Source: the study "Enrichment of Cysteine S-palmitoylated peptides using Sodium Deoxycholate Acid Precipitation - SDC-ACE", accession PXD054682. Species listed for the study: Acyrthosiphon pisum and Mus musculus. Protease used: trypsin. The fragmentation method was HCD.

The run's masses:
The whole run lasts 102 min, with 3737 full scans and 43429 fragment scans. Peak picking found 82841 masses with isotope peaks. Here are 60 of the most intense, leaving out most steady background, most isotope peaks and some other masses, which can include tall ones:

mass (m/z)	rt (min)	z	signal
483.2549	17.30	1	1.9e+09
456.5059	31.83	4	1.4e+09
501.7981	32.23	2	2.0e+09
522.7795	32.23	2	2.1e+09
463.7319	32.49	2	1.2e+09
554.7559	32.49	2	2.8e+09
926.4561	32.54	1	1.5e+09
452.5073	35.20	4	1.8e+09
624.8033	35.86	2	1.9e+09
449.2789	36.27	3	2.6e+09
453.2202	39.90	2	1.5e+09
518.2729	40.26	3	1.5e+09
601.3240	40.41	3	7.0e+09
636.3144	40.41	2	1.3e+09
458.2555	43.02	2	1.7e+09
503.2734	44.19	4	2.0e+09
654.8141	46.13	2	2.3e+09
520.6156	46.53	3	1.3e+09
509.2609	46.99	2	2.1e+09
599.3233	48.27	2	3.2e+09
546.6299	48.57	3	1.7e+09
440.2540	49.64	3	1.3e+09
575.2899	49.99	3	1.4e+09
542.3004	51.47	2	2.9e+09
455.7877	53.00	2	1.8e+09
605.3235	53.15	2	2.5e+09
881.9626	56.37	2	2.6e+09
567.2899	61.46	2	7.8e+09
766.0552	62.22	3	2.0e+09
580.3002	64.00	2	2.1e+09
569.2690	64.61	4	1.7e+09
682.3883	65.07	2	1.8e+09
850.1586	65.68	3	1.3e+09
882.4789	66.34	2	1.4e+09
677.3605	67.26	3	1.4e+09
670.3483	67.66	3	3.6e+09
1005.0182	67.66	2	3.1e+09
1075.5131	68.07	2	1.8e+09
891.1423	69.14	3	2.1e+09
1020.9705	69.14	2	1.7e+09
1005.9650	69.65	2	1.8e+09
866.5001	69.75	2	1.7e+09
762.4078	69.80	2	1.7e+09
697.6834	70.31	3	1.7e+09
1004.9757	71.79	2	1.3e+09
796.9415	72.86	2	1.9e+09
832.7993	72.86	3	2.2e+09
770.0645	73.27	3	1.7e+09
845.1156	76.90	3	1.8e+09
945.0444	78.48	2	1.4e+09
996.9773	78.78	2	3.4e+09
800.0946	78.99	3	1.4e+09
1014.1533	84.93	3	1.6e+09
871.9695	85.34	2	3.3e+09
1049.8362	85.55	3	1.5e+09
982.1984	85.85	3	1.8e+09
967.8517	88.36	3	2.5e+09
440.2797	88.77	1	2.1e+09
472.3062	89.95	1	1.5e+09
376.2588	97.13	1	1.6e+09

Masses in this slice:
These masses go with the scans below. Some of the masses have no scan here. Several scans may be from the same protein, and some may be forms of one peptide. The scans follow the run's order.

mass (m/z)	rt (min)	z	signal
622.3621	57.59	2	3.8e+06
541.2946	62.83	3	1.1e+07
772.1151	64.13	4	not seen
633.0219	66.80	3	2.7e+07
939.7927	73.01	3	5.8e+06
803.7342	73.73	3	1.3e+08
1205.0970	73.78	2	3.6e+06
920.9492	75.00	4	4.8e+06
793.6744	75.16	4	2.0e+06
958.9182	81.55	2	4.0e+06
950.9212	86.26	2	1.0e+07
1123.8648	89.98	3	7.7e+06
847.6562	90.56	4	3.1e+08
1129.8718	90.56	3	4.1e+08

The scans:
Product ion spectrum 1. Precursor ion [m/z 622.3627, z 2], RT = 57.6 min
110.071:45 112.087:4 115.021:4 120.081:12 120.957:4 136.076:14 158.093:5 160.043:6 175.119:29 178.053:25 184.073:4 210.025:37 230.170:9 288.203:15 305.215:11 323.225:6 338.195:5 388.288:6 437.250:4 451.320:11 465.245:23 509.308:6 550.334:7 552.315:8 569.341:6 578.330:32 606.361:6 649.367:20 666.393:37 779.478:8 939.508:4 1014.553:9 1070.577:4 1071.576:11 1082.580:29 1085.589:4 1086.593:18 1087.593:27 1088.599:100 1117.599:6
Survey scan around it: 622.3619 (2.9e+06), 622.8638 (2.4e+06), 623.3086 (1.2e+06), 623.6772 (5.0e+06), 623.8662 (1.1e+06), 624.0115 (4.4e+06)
Likeliest peptide: [TMTpro]-C[Carbamidomethyl]LPPPSIR
Certainty: 99%
Protein: Serine palmitoyltransferase 1 (Sptlc1, O35704)
Assignments:
110.071 45 n/a
112.087 4 immonium R-NH3
115.021 4 n/a
120.081 12 n/a
120.957 4 n/a
136.076 14 n/a
158.093 5 y1-NH3
160.043 6 n/a
175.119 29 y1
178.053 25 n/a
184.073 4 n/a
210.025 37 n/a
230.170 9 n/a
288.203 15 y2
305.215 11 whole tag
323.225 6 n/a
338.195 5 n/a
388.288 6 n/a
437.250 4 a1
451.320 11 n/a
465.245 23 b1
509.308 6 n/a
550.334 7 a2
552.315 8 y5-NH3
569.341 6 y5
578.330 32 b2
606.361 6 n/a
649.367 20 y6-NH3
666.393 37 y6
779.478 8 y7
939.508 4 n/a
1014.553 9 n/a
1070.577 4 n/a
1071.576 11 n/a
1082.580 29 n/a
1085.589 4 n/a
1086.593 18 n/a
1087.593 27 n/a
1088.599 100 n/a
1117.599 6 n/a

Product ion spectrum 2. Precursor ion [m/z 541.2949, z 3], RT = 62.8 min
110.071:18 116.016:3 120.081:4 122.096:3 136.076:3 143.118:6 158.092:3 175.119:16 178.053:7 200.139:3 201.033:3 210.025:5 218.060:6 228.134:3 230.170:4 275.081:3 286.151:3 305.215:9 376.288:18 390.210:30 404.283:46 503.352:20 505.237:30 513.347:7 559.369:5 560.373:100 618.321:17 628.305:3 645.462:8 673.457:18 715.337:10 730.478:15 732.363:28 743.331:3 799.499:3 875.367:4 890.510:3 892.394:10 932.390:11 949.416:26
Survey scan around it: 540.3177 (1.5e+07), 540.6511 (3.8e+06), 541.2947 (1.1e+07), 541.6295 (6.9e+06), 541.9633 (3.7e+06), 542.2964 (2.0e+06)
Likeliest peptide: [TMTpro]-VVGIGC[Carbamidomethyl]NLDSQR
Certainty: 99%
Protein: Ubiquitin-conjugating enzyme E2 variant 3 (Uevld, Q3U1V6)
Assignments:
110.071 18 n/a
116.016 3 n/a
120.081 4 n/a
122.096 3 n/a
136.076 3 n/a
143.118 6 n/a
158.092 3 y1-NH3
175.119 16 y1
178.053 7 n/a
200.139 3 internal NL-CO
201.033 3 n/a
210.025 5 n/a
218.060 6 internal GC[Carbamidomethyl]
228.134 3 internal NL
230.170 4 n/a
275.081 3 internal C[Carbamidomethyl]N
286.151 3 y2-NH3
305.215 9 whole tag
376.288 18 a1
390.210 30 y3
404.283 46 b1
503.352 20 b2
505.237 30 y4
513.347 7 n/a
559.369 5 n/a
560.373 100 b3
618.321 17 y5
628.305 3 n/a
645.462 8 a4
673.457 18 b4
715.337 10 y6-NH3
730.478 15 b5
732.363 28 y6
743.331 3 n/a
799.499 3 n/a
875.367 4 y7-NH3
890.510 3 b6
892.394 10 y7
932.390 11 y8-NH3
949.416 26 y8

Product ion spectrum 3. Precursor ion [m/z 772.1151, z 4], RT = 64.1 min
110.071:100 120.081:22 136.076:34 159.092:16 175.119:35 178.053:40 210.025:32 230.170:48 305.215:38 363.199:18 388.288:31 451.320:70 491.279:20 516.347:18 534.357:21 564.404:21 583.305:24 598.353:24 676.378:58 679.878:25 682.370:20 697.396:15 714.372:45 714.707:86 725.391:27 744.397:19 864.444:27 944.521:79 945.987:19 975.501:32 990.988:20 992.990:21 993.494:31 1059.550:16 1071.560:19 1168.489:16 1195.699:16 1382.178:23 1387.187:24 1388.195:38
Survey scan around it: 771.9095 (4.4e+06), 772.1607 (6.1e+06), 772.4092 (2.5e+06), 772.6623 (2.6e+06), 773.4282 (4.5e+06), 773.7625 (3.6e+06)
Likeliest peptide: [TMTpro]-EGPHPAWSQQVTSAHC[Carbamidomethyl]GC[Carbamidomethyl]DPSGLFR
Certainty: 60%
Protein: Tensin-1 (Tns1, E9Q0S6), if the peptide is right
Assignments:
110.071 100 immonium H
120.081 22 immonium F
136.076 34 n/a
159.092 16 immonium W
175.119 35 y1
178.053 40 n/a
210.025 32 n/a
230.170 48 n/a
305.215 38 whole tag
363.199 18 b4^2
388.288 31 n/a
451.320 70 n/a
491.279 20 b2
516.347 18 n/a
534.357 21 n/a
564.404 21 n/a
583.305 24 n/a
598.353 24 n/a
676.378 58 y6
679.878 25 n/a
682.370 20 n/a
697.396 15 a4
714.372 45 n/a
714.707 86 n/a
725.391 27 b4
744.397 19 n/a
864.444 27 n/a
944.521 79 n/a
945.987 19 n/a
975.501 32 n/a
990.988 20 n/a
992.990 21 n/a
993.494 31 n/a
1059.550 16 n/a
1071.560 19 n/a
1168.489 16 y10
1195.699 16 n/a
1382.178 23 n/a
1387.187 24 n/a
1388.195 38 n/a

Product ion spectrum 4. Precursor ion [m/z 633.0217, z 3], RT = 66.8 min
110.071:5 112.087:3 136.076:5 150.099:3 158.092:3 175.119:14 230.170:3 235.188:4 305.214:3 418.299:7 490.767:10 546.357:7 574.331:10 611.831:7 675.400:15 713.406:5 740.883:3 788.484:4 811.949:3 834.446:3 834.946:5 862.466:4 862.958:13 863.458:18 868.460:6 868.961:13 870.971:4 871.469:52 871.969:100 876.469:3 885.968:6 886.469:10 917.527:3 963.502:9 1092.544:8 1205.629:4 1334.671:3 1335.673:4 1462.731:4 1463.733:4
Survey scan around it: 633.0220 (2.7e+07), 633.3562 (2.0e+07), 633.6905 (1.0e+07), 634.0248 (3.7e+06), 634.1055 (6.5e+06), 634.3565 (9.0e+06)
Likeliest peptide: [TMTpro]-LQELESYRGIQTR
Certainty: 99%
Protein: Dehydrogenase/reductase SDR family member 6 (Bdh2, Q8JZV9)
Assignments:
110.071 5 n/a
112.087 3 immonium R-NH3
136.076 5 immonium Y
150.099 3 n/a
158.092 3 y1-NH3
175.119 14 y1
230.170 3 n/a
235.188 4 n/a
305.214 3 whole tag
418.299 7 b1
490.767 10 y8^2
546.357 7 b2
574.331 10 y5
611.831 7 y10^2
675.400 15 b3
713.406 5 y6-NH3
740.883 3 n/a
788.484 4 b4
811.949 3 n/a
834.446 3 n/a
834.946 5 n/a
862.466 4 n/a
862.958 13 n/a
863.458 18 n/a
868.460 6 n/a
868.961 13 n/a
870.971 4 n/a
871.469 52 n/a
871.969 100 n/a
876.469 3 y7-NH3
885.968 6 n/a
886.469 10 n/a
917.527 3 b5
963.502 9 y8-NH3
1092.544 8 y9-NH3
1205.629 4 y10-NH3
1334.671 3 y11-NH3
1335.673 4 y11-NH3 iso1
1462.731 4 y12-NH3
1463.733 4 y12-NH3 iso1

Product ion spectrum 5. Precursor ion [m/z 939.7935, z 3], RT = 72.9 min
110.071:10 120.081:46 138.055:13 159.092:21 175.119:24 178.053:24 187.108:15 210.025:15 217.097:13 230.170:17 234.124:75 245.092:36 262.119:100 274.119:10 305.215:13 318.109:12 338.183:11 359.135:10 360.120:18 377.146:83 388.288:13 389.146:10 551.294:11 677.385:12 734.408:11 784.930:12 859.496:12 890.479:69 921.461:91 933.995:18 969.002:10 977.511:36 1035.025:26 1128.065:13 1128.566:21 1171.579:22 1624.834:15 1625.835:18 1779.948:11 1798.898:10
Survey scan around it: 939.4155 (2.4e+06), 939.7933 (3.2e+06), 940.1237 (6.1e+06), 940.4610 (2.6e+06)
Likeliest peptide: NFDVSWDSSPNTNK[TMTpro]PC[Carbamidomethyl]LNVYR
Certainty: 99%
Protein: Mast cell carboxypeptidase A (Cpa3, P15089)
Assignments:
110.071 10 n/a
120.081 46 immonium F
138.055 13 n/a
159.092 21 immonium W
175.119 24 y1
178.053 24 n/a
187.108 15 internal VS
210.025 15 n/a
217.097 13 n/a
230.170 17 n/a
234.124 75 a2
245.092 36 b2-NH3
262.119 100 b2
274.119 10 internal SW
305.215 13 whole tag
318.109 12 n/a
338.183 11 y2
359.135 10 b3-H2O
360.120 18 b3-NH3
377.146 83 b3
388.288 13 n/a
389.146 10 internal SWD
551.294 11 y4
677.385 12 y8^2
734.408 11 y9^2
784.930 12 y10^2
859.496 12 internal PNTNK[TMTpro]
890.479 69 y12^2
921.461 91 y7
933.995 18 y13^2
969.002 10 y14-NH3^2
977.511 36 y14^2
1035.025 26 y15^2
1128.065 13 y16^2
1128.566 21 y16^2 iso1
1171.579 22 y17^2
1624.834 15 n/a
1625.835 18 n/a
1779.948 11 y12
1798.898 10 n/a

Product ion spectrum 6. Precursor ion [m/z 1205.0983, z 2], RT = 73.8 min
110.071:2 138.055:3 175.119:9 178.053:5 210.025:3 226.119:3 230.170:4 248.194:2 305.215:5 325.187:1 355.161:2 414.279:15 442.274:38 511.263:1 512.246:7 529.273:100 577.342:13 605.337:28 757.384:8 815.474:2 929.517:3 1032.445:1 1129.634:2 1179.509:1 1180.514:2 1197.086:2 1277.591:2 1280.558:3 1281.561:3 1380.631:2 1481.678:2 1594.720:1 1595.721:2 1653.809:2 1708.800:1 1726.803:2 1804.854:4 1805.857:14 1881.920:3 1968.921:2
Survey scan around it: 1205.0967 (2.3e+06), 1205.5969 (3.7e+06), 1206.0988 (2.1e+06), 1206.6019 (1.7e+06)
Likeliest peptide: [TMTpro]-HYPLNTVTFC[Carbamidomethyl]DLDPQER
Certainty: 99%
Protein: Tensin-1 (Tns1, E9Q0S6)
Assignments:
110.071 2 immonium H
138.055 3 n/a
175.119 9 y1
178.053 5 n/a
210.025 3 n/a
226.119 3 internal PQ
230.170 4 n/a
248.194 2 n/a
305.215 5 whole tag
325.187 1 internal PLN
355.161 2 internal PQE
414.279 15 a1
442.274 38 b1
511.263 1 y4-H2O
512.246 7 y4-NH3
529.273 100 y4
577.342 13 a2
605.337 28 b2
757.384 8 y6
815.474 2 b4
929.517 3 b5
1032.445 1 y8
1129.634 2 b7
1179.509 1 y9
1180.514 2 y9 iso1
1197.086 2 n/a
1277.591 2 n/a
1280.558 3 y10
1281.561 3 y10 iso1
1380.631 2 n/a
1481.678 2 n/a
1594.720 1 y13
1595.721 2 y13 iso1
1653.809 2 n/a
1708.800 1 n/a
1726.803 2 n/a
1804.854 4 y15
1805.857 14 n/a
1881.920 3 n/a
1968.921 2 n/a

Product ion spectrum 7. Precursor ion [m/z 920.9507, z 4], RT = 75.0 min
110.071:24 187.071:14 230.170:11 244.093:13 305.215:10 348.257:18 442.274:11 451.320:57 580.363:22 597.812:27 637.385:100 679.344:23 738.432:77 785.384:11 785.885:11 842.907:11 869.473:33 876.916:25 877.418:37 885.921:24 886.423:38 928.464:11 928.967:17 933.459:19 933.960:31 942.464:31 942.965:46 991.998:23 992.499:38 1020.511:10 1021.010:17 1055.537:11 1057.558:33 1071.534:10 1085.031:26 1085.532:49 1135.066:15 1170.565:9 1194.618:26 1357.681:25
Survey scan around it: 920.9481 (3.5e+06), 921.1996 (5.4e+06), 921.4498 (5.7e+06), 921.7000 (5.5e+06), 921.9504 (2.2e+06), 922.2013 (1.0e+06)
Likeliest peptide: [TMTpro]-HGVC[Carbamidomethyl]WIHYPDGGSLVGEVNEDGEMTGEK[TMTpro]
Certainty: 99%
Protein: Histone-lysine N-methyltransferase SETD7 (Setd7, Q8VHL1)
Assignments:
110.071 24 immonium H
187.071 14 internal GE
230.170 11 n/a
244.093 13 internal NE
305.215 10 whole tag
348.257 18 n/a
442.274 11 b1
451.320 57 y1
580.363 22 y2
597.812 27 b7^2
637.385 100 y3
679.344 23 b8^2
738.432 77 y4
785.384 11 b10^2
785.885 11 b10^2 iso1
842.907 11 n/a
869.473 33 y5
876.916 25 b13-H2O^2
877.418 37 b13-H2O^2 iso1
885.921 24 b13^2
886.423 38 b13^2 iso1
928.464 11 n/a
928.967 17 n/a
933.459 19 b14-H2O^2
933.960 31 b14-H2O^2 iso1
942.464 31 b14^2
942.965 46 b14^2 iso1
991.998 23 b15^2
992.499 38 b15^2 iso1
1020.511 10 b16^2
1021.010 17 b16^2 iso1
1055.537 11 y7
1057.558 33 b6
1071.534 10 n/a
1085.031 26 b17^2
1085.532 49 b17^2 iso1
1135.066 15 n/a
1170.565 9 y8
1194.618 26 b7
1357.681 25 b8

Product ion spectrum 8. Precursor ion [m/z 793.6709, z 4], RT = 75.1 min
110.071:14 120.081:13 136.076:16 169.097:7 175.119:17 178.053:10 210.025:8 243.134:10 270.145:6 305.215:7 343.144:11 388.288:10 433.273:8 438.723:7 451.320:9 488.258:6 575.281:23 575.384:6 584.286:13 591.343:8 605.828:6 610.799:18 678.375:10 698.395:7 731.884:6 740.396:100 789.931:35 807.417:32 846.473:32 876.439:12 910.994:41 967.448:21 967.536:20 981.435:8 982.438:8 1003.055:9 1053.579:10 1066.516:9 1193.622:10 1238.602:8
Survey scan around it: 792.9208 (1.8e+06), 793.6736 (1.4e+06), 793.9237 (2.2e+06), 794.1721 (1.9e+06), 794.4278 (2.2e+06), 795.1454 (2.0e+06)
Likeliest peptide: [TMTpro]-QTGSEC[Carbamidomethyl]VTAIEIVPATPAGMRPAANVAR
Certainty: 99%
Protein: Muscarinic acetylcholine receptor M4 (Chrm4, P32211)
Assignments:
110.071 14 n/a
120.081 13 n/a
136.076 16 n/a
169.097 7 internal PA
175.119 17 y1
178.053 10 n/a
210.025 8 n/a
243.134 10 internal IE
270.145 6 internal PAT
305.215 7 whole tag
343.144 11 n/a
388.288 10 n/a
433.273 8 b1
438.723 7 n/a
451.320 9 n/a
488.258 6 n/a
575.281 23 n/a
575.384 6 n/a
584.286 13 n/a
591.343 8 b3
605.828 6 y12^2
610.799 18 n/a
678.375 10 b4
698.395 7 y7
731.884 6 y15-NH3^2
740.396 100 y15^2
789.931 35 y16^2
807.417 32 b5
846.473 32 y17^2
876.439 12 n/a
910.994 41 y18^2
967.448 21 b6
967.536 20 y19^2
981.435 8 n/a
982.438 8 n/a
1003.055 9 y20^2
1053.579 10 y21^2
1066.516 9 b7
1193.622 10 y12-NH3
1238.602 8 b9

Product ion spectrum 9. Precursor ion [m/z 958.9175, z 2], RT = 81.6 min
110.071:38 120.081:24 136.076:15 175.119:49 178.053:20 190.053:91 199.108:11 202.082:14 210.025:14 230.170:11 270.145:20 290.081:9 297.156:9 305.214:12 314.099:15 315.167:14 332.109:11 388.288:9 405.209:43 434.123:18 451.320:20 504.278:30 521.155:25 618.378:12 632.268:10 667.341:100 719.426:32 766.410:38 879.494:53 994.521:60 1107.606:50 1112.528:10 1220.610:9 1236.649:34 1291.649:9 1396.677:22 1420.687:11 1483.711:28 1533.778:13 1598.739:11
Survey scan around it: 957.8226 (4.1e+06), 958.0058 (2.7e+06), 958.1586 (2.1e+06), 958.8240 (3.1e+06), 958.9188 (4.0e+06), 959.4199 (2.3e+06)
Likeliest peptide: [Acetyl]-M[Oxidation]EDSC[Carbamidomethyl]ELDLVYVTER
Certainty: 99%
Protein: Tensin-1 (Tns1, E9Q0S6)
Assignments:
110.071 38 n/a
120.081 24 n/a
136.076 15 immonium Y
175.119 49 y1
178.053 20 n/a
190.053 91 b1
199.108 11 n/a
202.082 14 n/a
210.025 14 n/a
230.170 11 n/a
270.145 20 n/a
290.081 9 internal C[Carbamidomethyl]E
297.156 9 n/a
305.214 12 n/a
314.099 15 internal EDS-H2O
315.167 14 n/a
332.109 11 internal EDS
388.288 9 n/a
405.209 43 y3
434.123 18 b3
451.320 20 n/a
504.278 30 y4
521.155 25 b4
618.378 12 n/a
632.268 10 n/a
667.341 100 y5
719.426 32 n/a
766.410 38 y6
879.494 53 y7
994.521 60 y8
1107.606 50 y9
1112.528 10 n/a
1220.610 9 n/a
1236.649 34 y10
1291.649 9 n/a
1396.677 22 y11
1420.687 11 n/a
1483.711 28 y12
1533.778 13 n/a
1598.739 11 y13

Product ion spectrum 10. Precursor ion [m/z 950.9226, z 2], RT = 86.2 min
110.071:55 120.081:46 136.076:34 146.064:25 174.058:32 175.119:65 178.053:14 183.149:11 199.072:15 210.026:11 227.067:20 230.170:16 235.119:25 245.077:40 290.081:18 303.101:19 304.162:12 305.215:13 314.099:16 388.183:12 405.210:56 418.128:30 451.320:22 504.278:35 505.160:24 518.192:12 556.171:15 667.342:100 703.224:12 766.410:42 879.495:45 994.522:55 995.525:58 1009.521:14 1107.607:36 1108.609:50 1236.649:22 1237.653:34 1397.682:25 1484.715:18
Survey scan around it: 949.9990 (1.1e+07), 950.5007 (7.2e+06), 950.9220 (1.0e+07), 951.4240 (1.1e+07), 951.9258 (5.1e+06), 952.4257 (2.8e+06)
Against scan 9, the neutral mass is about 15.99 Da lighter. The peaks in common include scan 9's y3, y4, y5, y6, y7, y8, y9 and y10. Moved by the same mass: that scan's b1 to 174.058, b3 to 418.128, b4 to 505.160.
Likeliest peptide: [Acetyl]-MEDSC[Carbamidomethyl]ELDLVYVTER
Certainty: 99%
Protein: Tensin-1 (Tns1, E9Q0S6)
Assignments:
110.071 55 n/a
120.081 46 n/a
136.076 34 immonium Y
146.064 25 a1
174.058 32 b1
175.119 65 y1
178.053 14 n/a
183.149 11 n/a
199.072 15 n/a
210.026 11 n/a
227.067 20 internal ED-H2O
230.170 16 n/a
235.119 25 n/a
245.077 40 internal ED
290.081 18 internal C[Carbamidomethyl]E
303.101 19 b2
304.162 12 y2
305.215 13 n/a
314.099 16 n/a
388.183 12 y3-NH3
405.210 56 y3
418.128 30 b3
451.320 22 n/a
504.278 35 y4
505.160 24 b4
518.192 12 internal C[Carbamidomethyl]ELD
556.171 15 n/a
667.342 100 y5
703.224 12 n/a
766.410 42 y6
879.495 45 y7
994.522 55 y8
995.525 58 y8 iso1
1009.521 14 n/a
1107.607 36 y9
1108.609 50 n/a
1236.649 22 y10
1237.653 34 n/a
1397.682 25 n/a
1484.715 18 n/a

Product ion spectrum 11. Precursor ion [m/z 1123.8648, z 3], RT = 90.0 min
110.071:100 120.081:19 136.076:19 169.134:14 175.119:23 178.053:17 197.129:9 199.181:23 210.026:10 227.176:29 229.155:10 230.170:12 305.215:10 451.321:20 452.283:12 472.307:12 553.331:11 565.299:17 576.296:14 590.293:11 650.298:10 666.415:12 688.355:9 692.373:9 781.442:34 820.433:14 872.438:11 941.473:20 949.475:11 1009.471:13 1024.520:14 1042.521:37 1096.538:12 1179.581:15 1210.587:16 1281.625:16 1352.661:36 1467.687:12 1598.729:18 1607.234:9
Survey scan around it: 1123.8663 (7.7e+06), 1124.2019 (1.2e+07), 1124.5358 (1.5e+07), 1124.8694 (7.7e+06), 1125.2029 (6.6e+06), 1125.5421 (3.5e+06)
Likeliest peptide: [TMTpro]-FTLDC[Carbamidomethyl]THPVED[Dehydrated]GIMDAANFEQFLQER
Certainty: 50%
Alternatives: [TMTpro]-FTLDC[Carbamidomethyl]THPVE[Dehydrated]DGIMDAANFEQFLQER, 40%
The peaks do not settle the modification site.
Protein: Large ribosomal subunit protein eL22 (Rpl22, P67984)
Assignments for the leading candidate:
110.071 100 immonium H
120.081 19 immonium F
136.076 19 n/a
169.134 14 internal PV-CO
175.119 23 y1
178.053 17 n/a
197.129 9 internal PV
199.181 23 n/a
210.026 10 n/a
227.176 29 n/a
229.155 10 n/a
230.170 12 n/a
305.215 10 whole tag
451.321 20 n/a
452.283 12 b1
472.307 12 n/a
553.331 11 b2
565.299 17 n/a
576.296 14 n/a
590.293 11 b7^2
650.298 10 n/a
666.415 12 b3
688.355 9 b9^2
692.373 9 y5
781.442 34 b4
820.433 14 y6
872.438 11 n/a
941.473 20 b5
949.475 11 y7
1009.471 13 b15^2
1024.520 14 b6-H2O
1042.521 37 b6
1096.538 12 y8
1179.581 15 b7
1210.587 16 y9
1281.625 16 y10
1352.661 36 y11
1467.687 12 y12
1598.729 18 y13
1607.234 9 n/a

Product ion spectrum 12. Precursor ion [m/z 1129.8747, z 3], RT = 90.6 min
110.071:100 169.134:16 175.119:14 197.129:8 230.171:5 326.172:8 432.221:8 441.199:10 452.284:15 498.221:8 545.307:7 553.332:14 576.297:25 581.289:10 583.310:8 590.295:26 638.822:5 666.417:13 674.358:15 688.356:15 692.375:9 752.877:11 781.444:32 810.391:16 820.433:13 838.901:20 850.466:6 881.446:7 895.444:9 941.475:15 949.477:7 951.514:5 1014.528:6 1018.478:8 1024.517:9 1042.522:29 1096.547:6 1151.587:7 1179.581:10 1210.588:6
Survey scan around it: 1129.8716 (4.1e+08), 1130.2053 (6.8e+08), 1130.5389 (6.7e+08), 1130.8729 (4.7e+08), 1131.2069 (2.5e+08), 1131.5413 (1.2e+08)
Likeliest peptide: [TMTpro]-FTLDC[Carbamidomethyl]THPVEDGIMDAANFEQFLQER
Certainty: 99%
Protein: Large ribosomal subunit protein eL22 (Rpl22, P67984)
Assignments:
110.071 100 immonium H
169.134 16 internal PV-CO
175.119 14 y1
197.129 8 internal PV
230.171 5 n/a
326.172 8 internal PVE
432.221 8 y3
441.199 10 internal PVED
452.284 15 b1
498.221 8 internal PVEDG
545.307 7 y4
553.332 14 b2
576.297 25 n/a
581.289 10 b7-H2O^2
583.310 8 n/a
590.295 26 b7^2
638.822 5 b8^2
666.417 13 b3
674.358 15 y5-H2O
688.356 15 b9^2
692.375 9 y5
752.877 11 b10^2
781.444 32 b4
810.391 16 b11^2
820.433 13 y6
838.901 20 b12^2
850.466 6 n/a
881.446 7 n/a
895.444 9 b13^2
941.475 15 b5
949.477 7 y7
951.514 5 n/a
1014.528 6 a6
1018.478 8 b15^2
1024.517 9 b6-H2O
1042.522 29 b6
1096.547 6 y8
1151.587 7 a7
1179.581 10 b7
1210.588 6 y9

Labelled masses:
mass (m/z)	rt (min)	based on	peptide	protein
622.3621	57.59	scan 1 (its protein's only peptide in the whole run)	[TMTpro]-C[Carbamidomethyl]LPPPSIR	Sptlc1 (rests on one peptide)
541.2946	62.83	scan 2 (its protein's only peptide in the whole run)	[TMTpro]-VVGIGC[Carbamidomethyl]NLDSQR	Uevld (rests on one peptide)
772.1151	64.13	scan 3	[TMTpro]-EGPHPAWSQQVTSAHC[Carbamidomethyl]GC[Carbamidomethyl]DPSGLFR (uncertain)	Tns1, if the peptide is right
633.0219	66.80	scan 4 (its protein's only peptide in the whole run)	[TMTpro]-LQELESYRGIQTR	Bdh2 (rests on one peptide)
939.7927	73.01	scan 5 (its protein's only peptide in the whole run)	NFDVSWDSSPNTNK[TMTpro]PC[Carbamidomethyl]LNVYR	Cpa3 (rests on one peptide)
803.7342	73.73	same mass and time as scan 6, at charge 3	[TMTpro]-HYPLNTVTFC[Carbamidomethyl]DLDPQER	Tns1
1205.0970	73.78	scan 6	[TMTpro]-HYPLNTVTFC[Carbamidomethyl]DLDPQER	Tns1
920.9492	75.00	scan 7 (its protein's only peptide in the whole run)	[TMTpro]-HGVC[Carbamidomethyl]WIHYPDGGSLVGEVNEDGEMTGEK[TMTpro]	Setd7 (rests on one peptide)
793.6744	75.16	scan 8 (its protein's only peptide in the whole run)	[TMTpro]-QTGSEC[Carbamidomethyl]VTAIEIVPATPAGMRPAANVAR	Chrm4 (rests on one peptide)
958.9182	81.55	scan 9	[Acetyl]-M[Oxidation]EDSC[Carbamidomethyl]ELDLVYVTER	Tns1
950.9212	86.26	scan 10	[Acetyl]-MEDSC[Carbamidomethyl]ELDLVYVTER	Tns1
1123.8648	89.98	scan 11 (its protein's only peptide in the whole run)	[TMTpro]-FTLDC[Carbamidomethyl]THPVED[Dehydrated]GIMDAANFEQFLQER (site uncertain)	Rpl22 (rests on one peptide)
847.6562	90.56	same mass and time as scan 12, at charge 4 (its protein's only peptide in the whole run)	[TMTpro]-FTLDC[Carbamidomethyl]THPVEDGIMDAANFEQFLQER	Rpl22 (rests on one peptide)
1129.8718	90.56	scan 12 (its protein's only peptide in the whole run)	[TMTpro]-FTLDC[Carbamidomethyl]THPVEDGIMDAANFEQFLQER	Rpl22 (rests on one peptide)

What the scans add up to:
- Scans 6, 9 and 10: 2 peptides of Tensin-1 (Tns1, E9Q0S6). These scans cover residues 178-192 and 1813-1829 of its 1888 residues. Scan 3 may belong here too.